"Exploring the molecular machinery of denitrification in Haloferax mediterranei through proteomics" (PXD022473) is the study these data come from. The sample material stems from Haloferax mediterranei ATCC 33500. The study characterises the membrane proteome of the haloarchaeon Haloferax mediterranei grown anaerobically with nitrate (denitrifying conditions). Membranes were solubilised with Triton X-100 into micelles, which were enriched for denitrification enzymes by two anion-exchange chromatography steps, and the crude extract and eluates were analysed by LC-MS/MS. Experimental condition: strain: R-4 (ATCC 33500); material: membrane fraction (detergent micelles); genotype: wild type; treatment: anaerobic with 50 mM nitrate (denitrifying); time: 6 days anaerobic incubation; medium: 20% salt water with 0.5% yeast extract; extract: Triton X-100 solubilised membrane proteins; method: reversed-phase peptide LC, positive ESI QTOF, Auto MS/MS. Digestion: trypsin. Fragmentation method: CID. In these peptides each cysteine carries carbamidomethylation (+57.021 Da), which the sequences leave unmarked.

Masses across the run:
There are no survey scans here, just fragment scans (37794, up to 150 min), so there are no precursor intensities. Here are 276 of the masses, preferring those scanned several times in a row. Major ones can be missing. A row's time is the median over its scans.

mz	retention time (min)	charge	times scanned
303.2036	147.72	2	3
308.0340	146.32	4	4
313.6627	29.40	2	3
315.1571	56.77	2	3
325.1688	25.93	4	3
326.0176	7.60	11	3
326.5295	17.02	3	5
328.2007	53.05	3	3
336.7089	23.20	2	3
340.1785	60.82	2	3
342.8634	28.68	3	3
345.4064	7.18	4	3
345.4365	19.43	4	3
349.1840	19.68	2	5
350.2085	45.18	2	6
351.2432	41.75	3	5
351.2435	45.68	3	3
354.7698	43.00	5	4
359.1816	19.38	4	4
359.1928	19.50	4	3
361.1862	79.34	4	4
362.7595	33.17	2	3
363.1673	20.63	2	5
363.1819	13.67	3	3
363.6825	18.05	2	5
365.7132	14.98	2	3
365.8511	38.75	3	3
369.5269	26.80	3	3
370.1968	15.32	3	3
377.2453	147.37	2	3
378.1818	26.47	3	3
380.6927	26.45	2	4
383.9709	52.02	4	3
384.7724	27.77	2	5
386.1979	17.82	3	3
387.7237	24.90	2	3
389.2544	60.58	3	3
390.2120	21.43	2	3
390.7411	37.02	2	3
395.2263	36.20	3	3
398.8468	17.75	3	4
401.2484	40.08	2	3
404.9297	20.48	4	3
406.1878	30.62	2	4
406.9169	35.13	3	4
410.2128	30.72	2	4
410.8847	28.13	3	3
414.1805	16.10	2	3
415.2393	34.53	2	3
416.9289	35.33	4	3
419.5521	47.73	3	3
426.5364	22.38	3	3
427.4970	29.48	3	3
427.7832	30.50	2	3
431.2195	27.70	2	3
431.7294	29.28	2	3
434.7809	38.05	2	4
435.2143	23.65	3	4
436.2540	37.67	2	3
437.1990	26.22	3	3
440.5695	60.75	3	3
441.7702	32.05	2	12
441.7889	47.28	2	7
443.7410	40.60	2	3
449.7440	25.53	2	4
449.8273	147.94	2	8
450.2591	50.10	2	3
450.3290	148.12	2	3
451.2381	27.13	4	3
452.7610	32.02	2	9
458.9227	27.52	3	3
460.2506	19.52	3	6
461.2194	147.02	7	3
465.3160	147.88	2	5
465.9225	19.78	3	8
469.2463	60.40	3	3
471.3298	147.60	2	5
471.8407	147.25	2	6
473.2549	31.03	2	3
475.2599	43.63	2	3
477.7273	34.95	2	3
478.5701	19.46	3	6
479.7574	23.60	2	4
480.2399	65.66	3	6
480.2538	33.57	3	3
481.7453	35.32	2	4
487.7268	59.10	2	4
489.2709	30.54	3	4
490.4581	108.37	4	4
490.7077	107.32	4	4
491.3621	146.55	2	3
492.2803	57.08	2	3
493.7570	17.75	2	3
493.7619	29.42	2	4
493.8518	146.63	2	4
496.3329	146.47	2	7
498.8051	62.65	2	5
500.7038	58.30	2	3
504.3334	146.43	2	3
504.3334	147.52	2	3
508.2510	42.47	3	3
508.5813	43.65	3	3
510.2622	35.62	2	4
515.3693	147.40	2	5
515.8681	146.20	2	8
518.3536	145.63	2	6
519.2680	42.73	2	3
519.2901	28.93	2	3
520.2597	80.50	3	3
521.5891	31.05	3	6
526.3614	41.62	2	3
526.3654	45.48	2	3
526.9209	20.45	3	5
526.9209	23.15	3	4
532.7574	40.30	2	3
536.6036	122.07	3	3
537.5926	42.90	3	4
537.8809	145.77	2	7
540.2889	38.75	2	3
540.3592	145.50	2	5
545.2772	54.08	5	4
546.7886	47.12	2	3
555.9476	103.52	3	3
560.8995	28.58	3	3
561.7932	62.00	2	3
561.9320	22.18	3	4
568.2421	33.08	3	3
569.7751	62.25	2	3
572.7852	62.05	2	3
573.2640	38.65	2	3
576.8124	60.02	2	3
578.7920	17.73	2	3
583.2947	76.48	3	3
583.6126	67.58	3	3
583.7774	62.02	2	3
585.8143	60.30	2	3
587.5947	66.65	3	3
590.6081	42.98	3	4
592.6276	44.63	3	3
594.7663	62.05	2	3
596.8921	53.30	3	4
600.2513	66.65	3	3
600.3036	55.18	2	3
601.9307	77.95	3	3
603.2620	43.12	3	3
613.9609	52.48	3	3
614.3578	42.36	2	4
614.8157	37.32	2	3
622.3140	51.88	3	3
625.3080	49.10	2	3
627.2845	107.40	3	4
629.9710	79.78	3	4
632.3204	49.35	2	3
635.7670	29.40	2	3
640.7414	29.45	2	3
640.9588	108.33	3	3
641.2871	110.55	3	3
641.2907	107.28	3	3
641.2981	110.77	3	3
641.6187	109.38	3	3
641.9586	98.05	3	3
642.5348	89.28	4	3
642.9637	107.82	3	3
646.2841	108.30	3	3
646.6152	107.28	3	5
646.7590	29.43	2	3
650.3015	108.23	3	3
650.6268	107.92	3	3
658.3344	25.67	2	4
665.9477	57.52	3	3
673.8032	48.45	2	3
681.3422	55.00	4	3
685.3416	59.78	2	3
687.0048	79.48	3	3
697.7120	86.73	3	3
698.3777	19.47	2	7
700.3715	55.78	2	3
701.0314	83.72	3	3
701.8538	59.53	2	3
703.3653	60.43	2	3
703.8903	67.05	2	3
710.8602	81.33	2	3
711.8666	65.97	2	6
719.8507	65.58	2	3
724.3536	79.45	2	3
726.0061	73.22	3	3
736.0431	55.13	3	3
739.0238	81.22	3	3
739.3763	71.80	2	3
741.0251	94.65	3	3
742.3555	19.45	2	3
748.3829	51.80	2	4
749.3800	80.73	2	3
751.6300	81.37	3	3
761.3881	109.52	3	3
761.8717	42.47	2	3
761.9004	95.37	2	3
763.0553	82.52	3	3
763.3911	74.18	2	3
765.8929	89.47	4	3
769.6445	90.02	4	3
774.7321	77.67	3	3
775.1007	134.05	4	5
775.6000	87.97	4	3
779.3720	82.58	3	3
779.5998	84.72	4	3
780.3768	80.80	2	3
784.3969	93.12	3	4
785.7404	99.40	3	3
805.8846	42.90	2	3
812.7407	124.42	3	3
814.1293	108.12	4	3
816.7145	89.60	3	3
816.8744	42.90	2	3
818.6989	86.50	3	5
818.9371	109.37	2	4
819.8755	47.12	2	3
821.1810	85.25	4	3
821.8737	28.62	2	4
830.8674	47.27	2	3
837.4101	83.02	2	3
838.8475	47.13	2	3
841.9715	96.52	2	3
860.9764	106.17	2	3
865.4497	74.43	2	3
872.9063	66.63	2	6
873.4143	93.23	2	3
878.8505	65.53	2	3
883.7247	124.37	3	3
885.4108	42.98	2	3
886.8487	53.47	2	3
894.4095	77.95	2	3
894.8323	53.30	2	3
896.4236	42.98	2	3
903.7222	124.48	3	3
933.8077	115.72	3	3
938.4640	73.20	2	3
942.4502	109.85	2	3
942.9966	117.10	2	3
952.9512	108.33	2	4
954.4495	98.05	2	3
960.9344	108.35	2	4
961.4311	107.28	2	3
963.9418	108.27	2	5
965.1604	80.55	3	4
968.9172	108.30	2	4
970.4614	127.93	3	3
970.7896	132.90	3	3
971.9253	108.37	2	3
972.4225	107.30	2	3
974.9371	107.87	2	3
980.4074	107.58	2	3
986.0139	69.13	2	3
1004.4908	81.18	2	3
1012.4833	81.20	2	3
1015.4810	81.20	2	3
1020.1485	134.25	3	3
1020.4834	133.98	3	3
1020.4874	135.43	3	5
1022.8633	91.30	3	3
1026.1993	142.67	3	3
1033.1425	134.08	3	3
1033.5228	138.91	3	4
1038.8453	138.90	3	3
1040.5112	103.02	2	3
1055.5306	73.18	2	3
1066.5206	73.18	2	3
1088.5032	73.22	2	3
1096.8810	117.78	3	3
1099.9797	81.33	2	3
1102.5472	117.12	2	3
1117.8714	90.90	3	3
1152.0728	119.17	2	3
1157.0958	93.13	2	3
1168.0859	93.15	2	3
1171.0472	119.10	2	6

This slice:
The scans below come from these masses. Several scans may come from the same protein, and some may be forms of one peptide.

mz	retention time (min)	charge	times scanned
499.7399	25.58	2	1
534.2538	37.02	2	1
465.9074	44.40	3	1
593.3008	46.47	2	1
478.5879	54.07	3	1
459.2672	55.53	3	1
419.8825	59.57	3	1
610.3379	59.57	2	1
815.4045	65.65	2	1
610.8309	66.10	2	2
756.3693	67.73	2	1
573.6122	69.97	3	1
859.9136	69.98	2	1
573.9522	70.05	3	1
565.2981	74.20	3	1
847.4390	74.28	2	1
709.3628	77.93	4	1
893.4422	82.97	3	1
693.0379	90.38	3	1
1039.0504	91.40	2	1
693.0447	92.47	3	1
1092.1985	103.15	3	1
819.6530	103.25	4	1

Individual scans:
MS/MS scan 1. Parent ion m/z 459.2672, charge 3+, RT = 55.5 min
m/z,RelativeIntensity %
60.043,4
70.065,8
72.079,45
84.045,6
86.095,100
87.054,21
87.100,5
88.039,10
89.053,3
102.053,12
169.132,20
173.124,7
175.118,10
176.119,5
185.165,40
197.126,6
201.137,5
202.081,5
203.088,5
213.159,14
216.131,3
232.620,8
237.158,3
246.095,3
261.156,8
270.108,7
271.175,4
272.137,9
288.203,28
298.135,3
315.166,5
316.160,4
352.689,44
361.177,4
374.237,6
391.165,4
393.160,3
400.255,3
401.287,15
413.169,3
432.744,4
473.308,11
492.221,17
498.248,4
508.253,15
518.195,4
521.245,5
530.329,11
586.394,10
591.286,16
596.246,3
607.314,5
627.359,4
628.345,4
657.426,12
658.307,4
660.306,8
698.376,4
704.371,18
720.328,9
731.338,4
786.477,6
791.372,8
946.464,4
Top hit: RNGYVEAIVLNK (0.35)
Fragment annotation: 72.079 (immonium V); 84.045 (immonium E-H2O); 86.095 (immonium L/I); 87.054 (immonium N); 87.100 (immonium L/I 13C); 237.158 (y4++); 261.156 (y2); 374.237 (y3); 473.308 (y4); 586.394 (y5); 657.426 (y6); 786.477 (y7)
Another precursor seems to contribute: LSNLDDANEIIR (3+, m/z 458.24): 175.118 (y1); 288.203 (y2); 315.166 (b3); 401.287 (y3); 530.329 (y4); 658.307 (b6)

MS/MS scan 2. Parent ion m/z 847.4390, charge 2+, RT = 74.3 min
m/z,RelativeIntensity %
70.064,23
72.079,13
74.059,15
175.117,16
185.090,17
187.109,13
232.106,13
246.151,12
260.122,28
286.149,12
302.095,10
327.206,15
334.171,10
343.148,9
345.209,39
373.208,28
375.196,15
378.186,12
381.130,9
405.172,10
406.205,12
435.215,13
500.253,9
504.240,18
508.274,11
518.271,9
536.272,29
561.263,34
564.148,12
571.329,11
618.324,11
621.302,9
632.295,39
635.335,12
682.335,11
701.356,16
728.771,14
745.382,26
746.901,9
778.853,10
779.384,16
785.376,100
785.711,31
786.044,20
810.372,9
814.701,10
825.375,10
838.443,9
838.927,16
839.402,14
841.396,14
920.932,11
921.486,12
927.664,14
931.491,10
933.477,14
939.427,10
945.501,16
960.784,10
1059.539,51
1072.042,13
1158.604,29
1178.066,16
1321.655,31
Top hit: TTGLYVNSLLAGEEAR (0.99)
Fragment annotation: 72.079 (immonium V); 74.059 (a1); 175.117 (y1); 185.090 (b2-H2O); 260.122 (b3); 345.209 (a4); 373.208 (b4); 375.196 (y3); 504.240 (y4); 508.274 (a5); 536.272 (b5); 561.263 (y5); 632.295 (y6); 635.335 (b6); 745.382 (y7); 838.443 (p-H2O++); 838.927 (p-NH3++); 931.491 (b9-H2O); 945.501 (y9); 1059.539 (y10); 1158.604 (y11); 1321.655 (y12)

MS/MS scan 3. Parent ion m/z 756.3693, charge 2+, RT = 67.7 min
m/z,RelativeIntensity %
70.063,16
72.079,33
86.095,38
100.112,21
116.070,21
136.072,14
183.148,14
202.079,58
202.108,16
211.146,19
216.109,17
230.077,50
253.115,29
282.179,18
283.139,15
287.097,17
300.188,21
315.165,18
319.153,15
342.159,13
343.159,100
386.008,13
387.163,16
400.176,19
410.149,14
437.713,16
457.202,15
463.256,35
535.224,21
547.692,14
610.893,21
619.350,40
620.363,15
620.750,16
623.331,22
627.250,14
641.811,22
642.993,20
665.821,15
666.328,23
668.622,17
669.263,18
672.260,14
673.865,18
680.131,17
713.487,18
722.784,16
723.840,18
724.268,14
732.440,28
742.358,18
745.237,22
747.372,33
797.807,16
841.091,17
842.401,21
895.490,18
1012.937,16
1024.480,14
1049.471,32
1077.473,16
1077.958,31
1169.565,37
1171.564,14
Top hit: NDLGGCYIRPIAY (0.99)
Fragment annotation: 70.063 (immonium P); 86.095 (immonium L/I); 136.072 (immonium Y); 202.079 (a2); 230.077 (b2); 253.115 (y2); 282.179 (internal-PIA); 315.165 (a3); 343.159 (b3); 400.176 (b4); 457.202 (b5); 463.256 (y4); 619.350 (y5); 665.821 (b12++); 666.328 (b12++ 13C); 732.440 (y6); 747.372 (p-H2O++); 895.490 (y7); 1049.471 (b9); 1169.565 (y10)

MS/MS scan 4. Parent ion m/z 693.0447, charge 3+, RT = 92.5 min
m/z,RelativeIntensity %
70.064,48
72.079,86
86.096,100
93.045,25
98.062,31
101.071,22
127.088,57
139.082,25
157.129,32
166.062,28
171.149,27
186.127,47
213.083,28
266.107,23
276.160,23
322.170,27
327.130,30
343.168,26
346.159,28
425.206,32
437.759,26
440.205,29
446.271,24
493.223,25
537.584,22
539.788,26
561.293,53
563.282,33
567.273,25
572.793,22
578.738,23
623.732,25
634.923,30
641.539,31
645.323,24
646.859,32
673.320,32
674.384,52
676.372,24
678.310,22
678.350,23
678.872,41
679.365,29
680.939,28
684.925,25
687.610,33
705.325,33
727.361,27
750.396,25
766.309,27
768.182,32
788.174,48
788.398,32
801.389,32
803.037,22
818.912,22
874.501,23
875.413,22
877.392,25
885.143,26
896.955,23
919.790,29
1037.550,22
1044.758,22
Top hit: DGK(carb)IYTPGLSQSILDGITR (0.35)
Fragment annotation: 70.064 (immonium P); 86.096 (immonium L/I); 101.071 (immonium Q); 327.130 (b3-NH3); 437.759 (y8++); 440.205 (b4-NH3); 446.271 (y4); 561.293 (y5); 674.384 (y6); 678.872 (y13++); 750.396 (b14-NH3++); 801.389 (b7-NH3); 874.501 (y8); 875.413 (b8)

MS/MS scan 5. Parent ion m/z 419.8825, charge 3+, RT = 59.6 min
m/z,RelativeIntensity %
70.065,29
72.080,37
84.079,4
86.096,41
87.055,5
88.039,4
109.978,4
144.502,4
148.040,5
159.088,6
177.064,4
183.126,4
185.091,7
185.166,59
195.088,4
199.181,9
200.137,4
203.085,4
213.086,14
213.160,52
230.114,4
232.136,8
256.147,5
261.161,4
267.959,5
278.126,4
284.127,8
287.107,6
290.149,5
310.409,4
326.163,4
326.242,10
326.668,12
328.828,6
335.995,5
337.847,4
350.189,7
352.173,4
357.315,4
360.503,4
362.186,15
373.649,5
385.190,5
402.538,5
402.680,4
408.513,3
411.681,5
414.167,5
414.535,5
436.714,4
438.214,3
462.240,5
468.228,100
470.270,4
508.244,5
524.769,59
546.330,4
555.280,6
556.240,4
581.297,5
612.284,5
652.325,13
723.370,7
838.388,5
Top hit: none found

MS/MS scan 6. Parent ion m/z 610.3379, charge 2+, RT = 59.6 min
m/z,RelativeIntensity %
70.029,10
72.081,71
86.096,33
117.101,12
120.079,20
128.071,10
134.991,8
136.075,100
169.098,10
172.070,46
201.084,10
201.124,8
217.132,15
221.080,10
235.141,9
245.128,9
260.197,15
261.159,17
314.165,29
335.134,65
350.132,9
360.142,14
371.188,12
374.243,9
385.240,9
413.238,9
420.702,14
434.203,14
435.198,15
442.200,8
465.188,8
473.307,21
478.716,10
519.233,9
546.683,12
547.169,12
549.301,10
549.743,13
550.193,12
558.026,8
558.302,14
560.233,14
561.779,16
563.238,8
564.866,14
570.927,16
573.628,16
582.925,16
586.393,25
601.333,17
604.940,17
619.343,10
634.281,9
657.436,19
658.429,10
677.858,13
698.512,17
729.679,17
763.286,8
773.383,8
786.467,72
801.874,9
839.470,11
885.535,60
Top hit: NGYVEAIVLNK (0.99)
Fragment annotation: 72.081 (immonium V); 86.096 (immonium L/I); 136.075 (immonium Y); 172.070 (b2); 261.159 (y2); 335.134 (b3); 374.243 (y3); 413.238 (internal-VEAI); 434.203 (b4); 473.307 (y4); 563.238 (b5); 586.393 (y5); 601.333 (p-H2O++); 634.281 (b6); 657.436 (y6); 786.467 (y7); 885.535 (y8)

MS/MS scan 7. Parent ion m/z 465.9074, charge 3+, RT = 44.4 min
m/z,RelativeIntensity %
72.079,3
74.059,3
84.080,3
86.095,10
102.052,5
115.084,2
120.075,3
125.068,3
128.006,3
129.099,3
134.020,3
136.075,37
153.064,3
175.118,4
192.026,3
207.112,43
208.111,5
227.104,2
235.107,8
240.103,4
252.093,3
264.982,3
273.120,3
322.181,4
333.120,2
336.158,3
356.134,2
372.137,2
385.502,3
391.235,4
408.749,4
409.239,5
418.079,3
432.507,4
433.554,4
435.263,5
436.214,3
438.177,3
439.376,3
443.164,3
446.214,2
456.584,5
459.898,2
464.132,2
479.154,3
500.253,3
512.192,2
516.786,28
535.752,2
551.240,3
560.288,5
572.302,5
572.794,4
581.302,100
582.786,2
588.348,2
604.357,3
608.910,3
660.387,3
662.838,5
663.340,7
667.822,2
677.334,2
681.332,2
Top hit: AYETDRGPAIFR (0.99)
Fragment annotation: 74.059 (immonium T); 86.095 (immonium L/I); 136.075 (immonium Y); 175.118 (y1); 207.112 (a2); 235.107 (b2); 322.181 (y2); 336.158 (a3); 408.749 (y7++); 435.263 (y3); 459.898 (p-H2O+++); 516.786 (y9++); 572.302 (y10-H2O++); 572.794 (y10-NH3++); 581.302 (y10++); 660.387 (y6); 662.838 (y11++); 663.340 (y11++ 13C)

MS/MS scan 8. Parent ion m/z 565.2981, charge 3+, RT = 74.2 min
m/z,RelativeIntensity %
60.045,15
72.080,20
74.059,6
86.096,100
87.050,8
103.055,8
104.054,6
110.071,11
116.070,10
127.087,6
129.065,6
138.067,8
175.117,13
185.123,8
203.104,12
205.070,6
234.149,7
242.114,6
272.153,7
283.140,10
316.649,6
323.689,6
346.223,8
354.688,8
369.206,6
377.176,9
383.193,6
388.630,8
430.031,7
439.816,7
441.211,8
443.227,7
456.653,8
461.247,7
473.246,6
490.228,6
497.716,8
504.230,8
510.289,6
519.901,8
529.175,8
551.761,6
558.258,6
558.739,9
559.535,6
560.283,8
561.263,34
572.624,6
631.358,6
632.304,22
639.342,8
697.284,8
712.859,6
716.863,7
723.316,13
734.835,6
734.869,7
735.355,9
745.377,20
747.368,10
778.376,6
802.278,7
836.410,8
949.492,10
The same neutral mass as scan 2, at another charge and at about the same time. Recurring here: that scan's y1, y4, y5, y6 and y7.
Top hit: TTGLYVNSLLAGEEAR (0.90)
Fragment annotation: 60.045 (immonium S); 72.080 (immonium V); 74.059 (a1); 86.096 (immonium L/I); 129.065 (internal-AG); 175.117 (y1); 203.104 (b2); 242.114 (b3-H2O); 316.649 (y6++); 473.246 (y9++); 504.230 (y4); 561.263 (y5); 632.304 (y6); 745.377 (y7); 836.410 (b8); 949.492 (b9)

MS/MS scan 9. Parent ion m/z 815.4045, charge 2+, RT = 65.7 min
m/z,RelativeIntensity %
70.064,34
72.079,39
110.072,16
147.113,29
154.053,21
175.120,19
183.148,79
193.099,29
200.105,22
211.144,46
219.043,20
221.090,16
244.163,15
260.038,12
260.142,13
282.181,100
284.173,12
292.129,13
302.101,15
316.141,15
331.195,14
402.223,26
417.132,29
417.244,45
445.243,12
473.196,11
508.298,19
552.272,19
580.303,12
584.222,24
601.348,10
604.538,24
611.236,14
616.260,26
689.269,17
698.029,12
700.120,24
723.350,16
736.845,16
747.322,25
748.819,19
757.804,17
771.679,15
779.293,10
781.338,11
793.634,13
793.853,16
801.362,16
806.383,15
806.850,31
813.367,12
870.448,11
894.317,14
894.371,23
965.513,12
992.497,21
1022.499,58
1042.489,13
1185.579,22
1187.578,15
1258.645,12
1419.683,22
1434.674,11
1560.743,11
Top hit: PIAYYGYDSLGVSPK (0.90)
Fragment annotation: 70.064 (immonium P); 72.079 (immonium V); 147.113 (y1); 183.148 (a2); 211.144 (b2); 244.163 (y2); 282.181 (b3); 331.195 (y3); 445.243 (b4); 965.513 (y9); 1022.499 (y10); 1185.579 (y11); 1419.683 (y13)

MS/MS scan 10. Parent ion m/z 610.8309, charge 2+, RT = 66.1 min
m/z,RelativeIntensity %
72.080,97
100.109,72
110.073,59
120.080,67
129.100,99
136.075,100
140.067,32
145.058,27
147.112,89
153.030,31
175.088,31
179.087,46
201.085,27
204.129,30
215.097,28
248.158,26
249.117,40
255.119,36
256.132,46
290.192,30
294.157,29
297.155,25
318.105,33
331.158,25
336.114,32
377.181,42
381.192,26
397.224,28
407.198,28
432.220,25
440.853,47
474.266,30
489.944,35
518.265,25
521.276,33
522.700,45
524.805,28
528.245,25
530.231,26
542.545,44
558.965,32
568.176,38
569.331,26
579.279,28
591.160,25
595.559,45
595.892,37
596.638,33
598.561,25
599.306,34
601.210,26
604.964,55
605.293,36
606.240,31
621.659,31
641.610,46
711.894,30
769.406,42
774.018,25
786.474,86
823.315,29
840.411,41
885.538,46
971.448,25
Top hit: N(deam)GYVEAIVLNK (0.45)
Fragment annotation: 72.080 (immonium V); 136.075 (immonium Y); 147.112 (y1); 318.105 (b3-H2O); 336.114 (b3); 524.805 (y9++); 786.474 (y7); 885.538 (y8)

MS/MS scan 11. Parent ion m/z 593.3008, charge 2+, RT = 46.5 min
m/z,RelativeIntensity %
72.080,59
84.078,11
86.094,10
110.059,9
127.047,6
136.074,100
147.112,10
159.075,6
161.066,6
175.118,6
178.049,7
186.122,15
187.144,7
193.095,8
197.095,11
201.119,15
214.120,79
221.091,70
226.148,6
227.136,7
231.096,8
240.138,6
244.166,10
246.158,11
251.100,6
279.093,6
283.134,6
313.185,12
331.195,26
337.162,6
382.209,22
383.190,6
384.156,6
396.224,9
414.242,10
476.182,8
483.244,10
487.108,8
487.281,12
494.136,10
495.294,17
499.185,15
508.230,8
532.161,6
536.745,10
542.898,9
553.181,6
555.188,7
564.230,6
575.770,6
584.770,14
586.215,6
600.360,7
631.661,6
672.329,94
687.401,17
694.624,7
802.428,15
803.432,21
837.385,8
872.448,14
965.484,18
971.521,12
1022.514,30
Relative to scan 9, this peptide measures about 444.21 Da lighter. Recurring here: that scan's y1, y2, y3 and y10.
Top hit: YGYDSLGVSPK (0.90)
Fragment annotation: 72.080 (immonium V); 86.094 (immonium L/I); 136.074 (immonium Y); 147.112 (y1); 193.095 (a2); 221.091 (b2); 227.136 (y2-NH3); 244.166 (y2); 313.185 (y3-H2O); 331.195 (y3); 384.156 (b3); 483.244 (y9++); 487.281 (y5); 499.185 (b4); 584.770 (p-NH3++); 586.215 (b5); 600.360 (y6); 687.401 (y7); 802.428 (y8); 837.385 (b8-H2O); 965.484 (y9); 1022.514 (y10)

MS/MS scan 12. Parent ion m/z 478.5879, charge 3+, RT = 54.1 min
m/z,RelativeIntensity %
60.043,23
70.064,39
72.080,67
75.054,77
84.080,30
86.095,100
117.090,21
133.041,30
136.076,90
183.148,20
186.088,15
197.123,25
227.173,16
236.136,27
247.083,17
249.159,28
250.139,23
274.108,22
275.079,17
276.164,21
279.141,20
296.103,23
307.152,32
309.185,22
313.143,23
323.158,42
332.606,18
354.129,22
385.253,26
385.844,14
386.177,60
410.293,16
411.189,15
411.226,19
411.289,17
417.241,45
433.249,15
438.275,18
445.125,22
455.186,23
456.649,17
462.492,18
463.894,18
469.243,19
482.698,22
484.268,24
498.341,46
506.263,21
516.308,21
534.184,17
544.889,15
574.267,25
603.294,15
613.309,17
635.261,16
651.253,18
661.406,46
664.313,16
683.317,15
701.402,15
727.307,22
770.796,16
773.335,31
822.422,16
Top hit: RNDLGGCYIRPI (0.90)
Fragment annotation: 70.064 (immonium P); 86.095 (immonium L/I); 136.076 (immonium Y); 250.139 (b4++); 275.079 (internal-GGC); 307.152 (b6++); 385.253 (y3); 386.177 (b3); 411.226 (y6++); 498.341 (y4); 603.294 (b10++); 613.309 (b6); 661.406 (y5); 773.335 (b7)

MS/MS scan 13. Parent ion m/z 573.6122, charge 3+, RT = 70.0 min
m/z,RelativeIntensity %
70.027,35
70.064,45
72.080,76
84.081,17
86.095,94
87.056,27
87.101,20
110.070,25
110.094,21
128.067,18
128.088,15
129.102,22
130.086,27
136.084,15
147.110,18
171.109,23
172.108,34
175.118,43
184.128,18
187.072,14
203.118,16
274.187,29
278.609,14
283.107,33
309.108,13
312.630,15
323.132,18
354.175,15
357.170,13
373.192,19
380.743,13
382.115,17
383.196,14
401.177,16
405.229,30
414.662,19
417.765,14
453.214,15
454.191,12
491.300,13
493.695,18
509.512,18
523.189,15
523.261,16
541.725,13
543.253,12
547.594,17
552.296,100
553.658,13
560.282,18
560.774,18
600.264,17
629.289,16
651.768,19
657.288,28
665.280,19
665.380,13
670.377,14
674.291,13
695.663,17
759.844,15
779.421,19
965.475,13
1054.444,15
Top hit: EGNVAEGPGENIFMVR (0.99)
Fragment annotation: 70.064 (immonium P); 72.080 (immonium V); 86.095 (immonium L/I); 87.056 (immonium N); 175.118 (y1); 187.072 (b2); 203.118 (y3++); 274.187 (y2); 283.107 (b3-H2O); 405.229 (y3); 453.214 (b5-H2O); 454.191 (b5-NH3); 523.261 (y9-NH3++); 552.296 (y4); 560.282 (y10++); 600.264 (b6); 629.289 (a7); 657.288 (b7); 665.380 (y5); 779.421 (y6); 965.475 (y8); 1054.444 (b11)

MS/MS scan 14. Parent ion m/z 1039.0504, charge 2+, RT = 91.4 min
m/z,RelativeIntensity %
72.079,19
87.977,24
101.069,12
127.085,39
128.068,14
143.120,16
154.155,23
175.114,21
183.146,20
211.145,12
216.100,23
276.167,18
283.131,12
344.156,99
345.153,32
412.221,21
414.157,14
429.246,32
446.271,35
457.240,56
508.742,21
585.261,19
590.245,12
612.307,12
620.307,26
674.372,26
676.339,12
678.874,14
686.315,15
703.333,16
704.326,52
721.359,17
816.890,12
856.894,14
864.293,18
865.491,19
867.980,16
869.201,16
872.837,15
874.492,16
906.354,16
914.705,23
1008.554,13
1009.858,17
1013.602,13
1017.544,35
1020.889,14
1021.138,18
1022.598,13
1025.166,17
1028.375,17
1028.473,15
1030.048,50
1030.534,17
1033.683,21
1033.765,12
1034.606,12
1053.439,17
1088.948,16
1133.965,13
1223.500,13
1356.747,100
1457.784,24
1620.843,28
Top hit: DGK(carb)IYTPGLSQSILDGITR (0.20) / (carb)-DGKIYTPGLSQSILDGITR (0.15)
Fragment annotation (first sequence): 101.069 (immonium Q); 276.167 (y2); 344.156 (b3); 429.246 (y4-NH3); 446.271 (y4); 457.240 (b4); 620.307 (b5); 674.372 (y6); 678.874 (y13++); 703.333 (b6-H2O); 704.326 (b6-NH3); 721.359 (b6); 874.492 (y8); 1030.048 (p-H2O++); 1030.534 (p-NH3++); 1356.747 (y13); 1457.784 (y14); 1620.843 (y15)

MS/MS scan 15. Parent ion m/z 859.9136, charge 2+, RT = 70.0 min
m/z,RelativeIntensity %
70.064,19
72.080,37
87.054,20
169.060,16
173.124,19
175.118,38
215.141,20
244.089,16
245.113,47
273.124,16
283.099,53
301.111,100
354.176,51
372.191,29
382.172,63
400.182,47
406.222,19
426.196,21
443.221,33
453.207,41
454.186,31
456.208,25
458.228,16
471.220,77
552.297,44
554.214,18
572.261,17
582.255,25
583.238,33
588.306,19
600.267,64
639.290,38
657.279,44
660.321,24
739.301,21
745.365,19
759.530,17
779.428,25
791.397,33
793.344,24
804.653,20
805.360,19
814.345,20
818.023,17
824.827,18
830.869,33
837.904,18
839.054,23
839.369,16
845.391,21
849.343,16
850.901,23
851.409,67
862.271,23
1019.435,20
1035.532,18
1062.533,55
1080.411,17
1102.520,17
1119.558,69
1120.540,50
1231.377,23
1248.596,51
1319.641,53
The same neutral mass as scan 13, in a different charge state and at about the same time. Recurring here: that scan's b6, b7, y1, y4 and y6.
Top hit: EGNVAEGPGENIFMVR (0.99)
Fragment annotation: 70.064 (immonium P); 72.080 (immonium V); 87.054 (immonium N); 169.060 (b2-H2O); 175.118 (y1); 273.124 (a3); 283.099 (b3-H2O); 301.111 (b3); 382.172 (b4-H2O); 400.182 (b4); 443.221 (a5); 453.207 (b5-H2O); 454.186 (b5-NH3); 471.220 (b5); 552.297 (y4); 572.261 (a6); 582.255 (b6-H2O); 583.238 (b6-NH3); 600.267 (b6); 657.279 (b7); 660.321 (y12++); 779.428 (y6); 793.344 (b9-H2O); 850.901 (p-H2O++); 851.409 (p-NH3++); 1062.533 (y9); 1102.520 (y10-NH3); 1119.558 (y10); 1248.596 (y11); 1319.641 (y12)

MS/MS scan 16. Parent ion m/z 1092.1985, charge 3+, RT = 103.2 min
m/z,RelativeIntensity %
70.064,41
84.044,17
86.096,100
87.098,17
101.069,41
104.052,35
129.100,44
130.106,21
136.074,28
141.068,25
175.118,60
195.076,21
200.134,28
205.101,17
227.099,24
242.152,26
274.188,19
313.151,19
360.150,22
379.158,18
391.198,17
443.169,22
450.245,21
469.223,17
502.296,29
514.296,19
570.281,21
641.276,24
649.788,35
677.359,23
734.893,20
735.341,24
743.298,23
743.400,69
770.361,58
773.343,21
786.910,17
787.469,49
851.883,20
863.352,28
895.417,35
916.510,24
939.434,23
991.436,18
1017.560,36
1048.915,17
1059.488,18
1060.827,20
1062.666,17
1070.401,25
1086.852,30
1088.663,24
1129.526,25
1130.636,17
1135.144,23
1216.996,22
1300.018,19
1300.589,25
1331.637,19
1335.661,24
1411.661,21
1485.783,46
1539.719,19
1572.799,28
Top hit: LYNSAKPYDMDIQYSPEELTEATLEVVR (0.99)
Fragment annotation: 70.064 (immonium P); 84.044 (immonium E-H2O); 86.096 (immonium L/I); 87.098 (immonium L/I 13C); 104.052 (immonium M); 136.074 (immonium Y); 175.118 (y1); 242.152 (internal-IQ); 274.188 (y2); 391.198 (b3); 450.245 (y8-NH3++); 502.296 (y4); 570.281 (internal-PEELT); 641.276 (b11-NH3++); 649.788 (b11++); 677.359 (b6); 734.893 (y13-NH3++); 743.400 (y13++); 770.361 (b13++); 786.910 (y14++); 787.469 (y7); 851.883 (b14++); 895.417 (b15++); 916.510 (y8); 1017.560 (y9); 1129.526 (b19++); 1130.636 (y10); 1411.661 (b12); 1485.783 (y13); 1539.719 (b13); 1572.799 (y14)

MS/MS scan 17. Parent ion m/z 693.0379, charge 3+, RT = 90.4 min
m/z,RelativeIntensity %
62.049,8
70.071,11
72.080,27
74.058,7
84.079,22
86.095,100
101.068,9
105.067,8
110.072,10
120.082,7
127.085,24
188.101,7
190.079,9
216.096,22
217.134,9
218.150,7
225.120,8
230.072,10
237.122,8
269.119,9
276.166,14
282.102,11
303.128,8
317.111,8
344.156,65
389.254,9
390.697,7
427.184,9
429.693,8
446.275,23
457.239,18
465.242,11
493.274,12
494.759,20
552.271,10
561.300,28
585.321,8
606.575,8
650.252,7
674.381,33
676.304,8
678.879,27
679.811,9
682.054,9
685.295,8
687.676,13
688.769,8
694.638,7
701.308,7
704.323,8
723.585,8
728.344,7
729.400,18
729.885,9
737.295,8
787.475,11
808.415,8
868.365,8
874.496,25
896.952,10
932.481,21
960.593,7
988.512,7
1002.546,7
Top hit: DGK(carb)IYTPGLSQSILDGITR (0.80) / (carb)-DGKIYTPGLSQSILDGITR (0.10)
Fragment annotation (first sequence): 86.095 (immonium L/I); 188.101 (internal-SQ-CO); 216.096 (internal-SQ); 276.166 (y2); 303.128 (internal-SQS); 344.156 (b3); 389.254 (y3); 446.275 (y4); 457.239 (b4); 493.274 (y9-NH3++); 494.759 (b9++); 561.300 (y5); 674.381 (y6); 678.879 (y13++); 704.323 (b6-NH3); 729.400 (y14++); 787.475 (y7); 874.496 (y8); 988.512 (b9); 1002.546 (y9)

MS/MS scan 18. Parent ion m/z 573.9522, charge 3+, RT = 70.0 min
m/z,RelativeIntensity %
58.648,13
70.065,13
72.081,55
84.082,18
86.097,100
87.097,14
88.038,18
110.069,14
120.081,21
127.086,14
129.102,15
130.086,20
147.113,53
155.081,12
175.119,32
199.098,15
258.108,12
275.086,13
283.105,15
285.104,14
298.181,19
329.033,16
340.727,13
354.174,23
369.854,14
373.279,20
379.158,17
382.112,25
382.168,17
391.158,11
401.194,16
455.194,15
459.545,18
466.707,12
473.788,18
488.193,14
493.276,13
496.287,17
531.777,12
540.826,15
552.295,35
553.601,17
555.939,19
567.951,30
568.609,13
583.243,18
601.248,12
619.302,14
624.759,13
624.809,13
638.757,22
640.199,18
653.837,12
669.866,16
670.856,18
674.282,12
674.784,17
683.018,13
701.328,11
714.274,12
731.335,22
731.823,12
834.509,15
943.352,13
Top hit: EGNVAEGPGENIFMVR as its M+1 isotope (0.55)
Fragment annotation: 70.065 (immonium P); 72.081 (immonium V); 86.097 (immonium L/I); 120.081 (immonium F); 175.119 (y1); 258.108 (internal-AEG); 283.105 (b3-H2O); 382.168 (b4-H2O); 531.777 (y9++); 552.295 (y4); 583.243 (b6-NH3); 624.809 (y11++)

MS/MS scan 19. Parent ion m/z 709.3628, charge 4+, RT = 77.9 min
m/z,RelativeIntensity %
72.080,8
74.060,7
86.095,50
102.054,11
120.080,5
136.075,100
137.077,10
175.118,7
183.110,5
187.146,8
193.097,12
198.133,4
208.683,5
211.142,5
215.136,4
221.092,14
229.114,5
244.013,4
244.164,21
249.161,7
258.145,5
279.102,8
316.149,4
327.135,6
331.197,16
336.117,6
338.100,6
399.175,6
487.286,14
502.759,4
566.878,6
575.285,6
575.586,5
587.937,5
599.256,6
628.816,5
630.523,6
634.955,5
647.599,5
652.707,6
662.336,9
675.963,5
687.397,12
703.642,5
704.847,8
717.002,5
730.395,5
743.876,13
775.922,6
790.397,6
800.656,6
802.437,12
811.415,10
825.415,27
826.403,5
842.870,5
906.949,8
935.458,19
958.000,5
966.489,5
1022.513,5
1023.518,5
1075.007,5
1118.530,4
Compared with scan 9, this peptide measures about 1204.63 Da heavier. Shared peaks include that scan's y2, y3 and y10.
Top hit: RNDLGGCYIRPIAYYGYDSLGVSPK (0.90)
Fragment annotation: 72.080 (immonium V); 74.060 (y1++); 86.095 (immonium L/I); 136.075 (immonium Y); 137.077 (immonium Y 13C); 193.097 (internal-YG-CO); 211.142 (internal-PI); 221.092 (internal-YG); 244.164 (y2); 258.145 (internal-SLG); 316.149 (internal-DSL); 327.135 (internal-YY); 331.197 (y3); 336.117 (internal-GYD); 487.286 (y5); 502.759 (y10-H2O++); 687.397 (y7); 704.847 (p-H2O++++); 743.876 (b13++); 802.437 (y8); 825.415 (b14++); 906.949 (b15++); 935.458 (b16++); 1022.513 (y10); 1023.518 (y10 13C)

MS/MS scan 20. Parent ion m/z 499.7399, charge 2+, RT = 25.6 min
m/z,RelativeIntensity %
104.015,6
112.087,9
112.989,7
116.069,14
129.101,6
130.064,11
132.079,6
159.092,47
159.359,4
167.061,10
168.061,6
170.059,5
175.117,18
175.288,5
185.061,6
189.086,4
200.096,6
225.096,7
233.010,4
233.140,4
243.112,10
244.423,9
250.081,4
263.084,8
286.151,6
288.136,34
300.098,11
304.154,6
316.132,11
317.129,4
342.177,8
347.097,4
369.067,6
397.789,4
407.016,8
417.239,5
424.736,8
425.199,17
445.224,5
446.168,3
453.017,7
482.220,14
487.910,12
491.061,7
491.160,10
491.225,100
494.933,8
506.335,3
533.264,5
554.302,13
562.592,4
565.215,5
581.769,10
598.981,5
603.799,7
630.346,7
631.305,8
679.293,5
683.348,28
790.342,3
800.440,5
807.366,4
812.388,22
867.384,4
Top hit: WEEHLER (0.99)
Fragment annotation: 112.087 (immonium R-NH3); 159.092 (immonium W); 175.117 (y1); 286.151 (y2-H2O); 288.136 (a2); 316.132 (b2); 342.177 (y5++); 417.239 (y3); 491.225 (p-NH3++); 554.302 (y4); 683.348 (y5); 812.388 (y6)

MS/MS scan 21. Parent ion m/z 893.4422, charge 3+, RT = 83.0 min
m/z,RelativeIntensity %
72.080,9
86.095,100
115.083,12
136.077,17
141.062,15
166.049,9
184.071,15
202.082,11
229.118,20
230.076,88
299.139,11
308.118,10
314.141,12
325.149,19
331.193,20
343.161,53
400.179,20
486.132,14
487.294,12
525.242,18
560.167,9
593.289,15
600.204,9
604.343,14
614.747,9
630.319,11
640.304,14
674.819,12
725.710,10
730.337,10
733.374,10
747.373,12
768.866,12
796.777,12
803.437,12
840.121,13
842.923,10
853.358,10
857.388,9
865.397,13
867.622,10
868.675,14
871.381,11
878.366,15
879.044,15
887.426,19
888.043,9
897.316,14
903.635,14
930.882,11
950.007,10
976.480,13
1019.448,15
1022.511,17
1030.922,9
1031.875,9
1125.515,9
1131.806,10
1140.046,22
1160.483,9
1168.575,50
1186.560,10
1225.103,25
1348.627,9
Against scan 19, this peptide measures about 156.12 Da lighter. Recurring here: scan 19's y3, y5 and y10. Moved by the same mass, divided by the ion's charge: that scan's b14++ to 747.373 (b13++ here), b16++ to 857.388 (b15++ here).
Top hit: NDLGGCYIRPIAYYGYDSLGVSPK (0.90)
Fragment annotation: 72.080 (immonium V); 86.095 (immonium L/I); 136.077 (immonium Y); 202.082 (a2); 229.118 (internal-DL); 230.076 (b2); 325.149 (b3-H2O); 331.193 (y3); 343.161 (b3); 400.179 (b4); 487.294 (y5); 525.242 (b9++); 593.289 (y11++); 600.204 (b6-NH3); 630.319 (b11++); 674.819 (y12++); 747.373 (b13++); 857.388 (b15++); 887.426 (p-H2O+++); 950.007 (y17++); 1022.511 (y10); 1140.046 (y20++); 1168.575 (y21++); 1225.103 (y22++); 1348.627 (y12)

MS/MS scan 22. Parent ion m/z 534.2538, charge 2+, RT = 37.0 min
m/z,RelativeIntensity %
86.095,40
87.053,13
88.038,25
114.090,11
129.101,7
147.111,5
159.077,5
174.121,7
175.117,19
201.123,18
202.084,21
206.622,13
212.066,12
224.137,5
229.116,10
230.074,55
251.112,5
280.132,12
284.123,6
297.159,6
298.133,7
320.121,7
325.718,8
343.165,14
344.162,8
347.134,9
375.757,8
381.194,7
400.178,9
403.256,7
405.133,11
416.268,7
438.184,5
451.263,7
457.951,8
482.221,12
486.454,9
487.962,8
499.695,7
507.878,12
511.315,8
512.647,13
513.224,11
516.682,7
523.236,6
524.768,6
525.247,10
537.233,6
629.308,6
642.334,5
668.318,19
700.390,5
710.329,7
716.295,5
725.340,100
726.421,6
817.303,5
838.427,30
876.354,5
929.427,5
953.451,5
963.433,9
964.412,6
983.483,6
Against scan 3, this peptide measures about 444.23 Da lighter. The peaks in common include scan 3's b2, b3 and b4. Moved by the same mass: that scan's y5 to 175.117 (y1 here), y7 to 451.263 (y3 here), y10 to 725.340 (y6 here).
Top hit: NDLGGCYIR (0.99)
Fragment annotation: 86.095 (immonium L/I); 175.117 (y1); 201.123 (internal-DL-CO); 202.084 (a2); 212.066 (b2-H2O); 229.116 (internal-DL); 230.074 (b2); 343.165 (b3); 400.178 (b4); 451.263 (y3); 525.247 (p-H2O++); 668.318 (y5); 725.340 (y6); 838.427 (y7); 876.354 (b8-NH3); 953.451 (y8)

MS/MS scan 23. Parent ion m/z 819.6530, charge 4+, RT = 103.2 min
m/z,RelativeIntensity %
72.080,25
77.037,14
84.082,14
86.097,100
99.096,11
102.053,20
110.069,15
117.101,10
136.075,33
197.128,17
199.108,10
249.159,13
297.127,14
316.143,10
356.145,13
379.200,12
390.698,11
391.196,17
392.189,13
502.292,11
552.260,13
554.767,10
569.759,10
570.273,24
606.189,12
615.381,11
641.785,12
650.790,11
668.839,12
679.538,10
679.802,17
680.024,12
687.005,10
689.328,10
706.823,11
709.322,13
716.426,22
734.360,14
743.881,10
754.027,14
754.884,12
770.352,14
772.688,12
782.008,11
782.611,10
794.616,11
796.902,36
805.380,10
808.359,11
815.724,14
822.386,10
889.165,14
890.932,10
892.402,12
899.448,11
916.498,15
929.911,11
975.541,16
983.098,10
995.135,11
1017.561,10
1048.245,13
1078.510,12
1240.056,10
Top hit: LYNSAKPYDMDIQYSPEELTEATLEVVR as its M+1 isotope (0.85)
Fragment annotation: 72.080 (immonium V); 86.097 (immonium L/I); 102.053 (immonium E); 136.075 (immonium Y); 249.159 (a2); 356.145 (internal-PEE); 379.200 (b7-NH3++); 391.196 (b3); 502.292 (y4); 570.273 (internal-PEELT); 615.381 (y5); 716.426 (y6); 770.352 (b13++); 916.498 (y8); 1017.561 (y9)

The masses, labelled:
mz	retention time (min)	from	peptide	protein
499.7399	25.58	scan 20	WEEHLER	ilvE2
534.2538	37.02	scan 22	NDLGGCYIR	ilvE2
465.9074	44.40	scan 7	AYETDRGPAIFR	ilvE2
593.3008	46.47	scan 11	YGYDSLGVSPK	ilvE2
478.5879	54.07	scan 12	RNDLGGCYIRPI	ilvE2
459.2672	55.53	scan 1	RNGYVEAIVLNK (only a guess)	ilvE2, if the peptide is right
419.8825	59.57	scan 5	unknown	-
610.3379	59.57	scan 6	NGYVEAIVLNK	ilvE2
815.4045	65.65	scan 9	PIAYYGYDSLGVSPK	ilvE2
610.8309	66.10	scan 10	N(deam)GYVEAIVLNK (only a guess)	ilvE2, if the peptide is right
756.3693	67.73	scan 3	NDLGGCYIRPIAY	ilvE2
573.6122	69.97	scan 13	EGNVAEGPGENIFMVR	ilvE2
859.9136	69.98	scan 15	EGNVAEGPGENIFMVR	ilvE2
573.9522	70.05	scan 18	EGNVAEGPGENIFMVR as its M+1 isotope (uncertain)	ilvE2, if the peptide is right
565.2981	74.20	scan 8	TTGLYVNSLLAGEEAR	ilvE2
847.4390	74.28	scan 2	TTGLYVNSLLAGEEAR	ilvE2
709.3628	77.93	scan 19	RNDLGGCYIRPIAYYGYDSLGVSPK	ilvE2
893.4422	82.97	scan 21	NDLGGCYIRPIAYYGYDSLGVSPK	ilvE2
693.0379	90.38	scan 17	DGK(carb)IYTPGLSQSILDGITR (site uncertain)	ilvE2
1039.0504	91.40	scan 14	DGK(carb)IYTPGLSQSILDGITR (only a guess)	ilvE2, if the peptide is right
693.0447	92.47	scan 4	DGK(carb)IYTPGLSQSILDGITR (only a guess)	ilvE2, if the peptide is right
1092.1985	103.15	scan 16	LYNSAKPYDMDIQYSPEELTEATLEVVR	ilvE2
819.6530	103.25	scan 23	LYNSAKPYDMDIQYSPEELTEATLEVVR as its M+1 isotope	ilvE2

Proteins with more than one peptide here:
- Scans 2, 3, 6, 7, 8, 9, 11, 12, 13, 15, 16, 17, 19, 20, 21, 22 and 23: 14 peptides of Branched-chain-amino-acid aminotransferase (ilvE2, I3R1E3). These scans cover residues 44-115, 162-177 and 179-224 of its 312 residues. Scans 1, 4, 10, 14 and 18 may belong here too.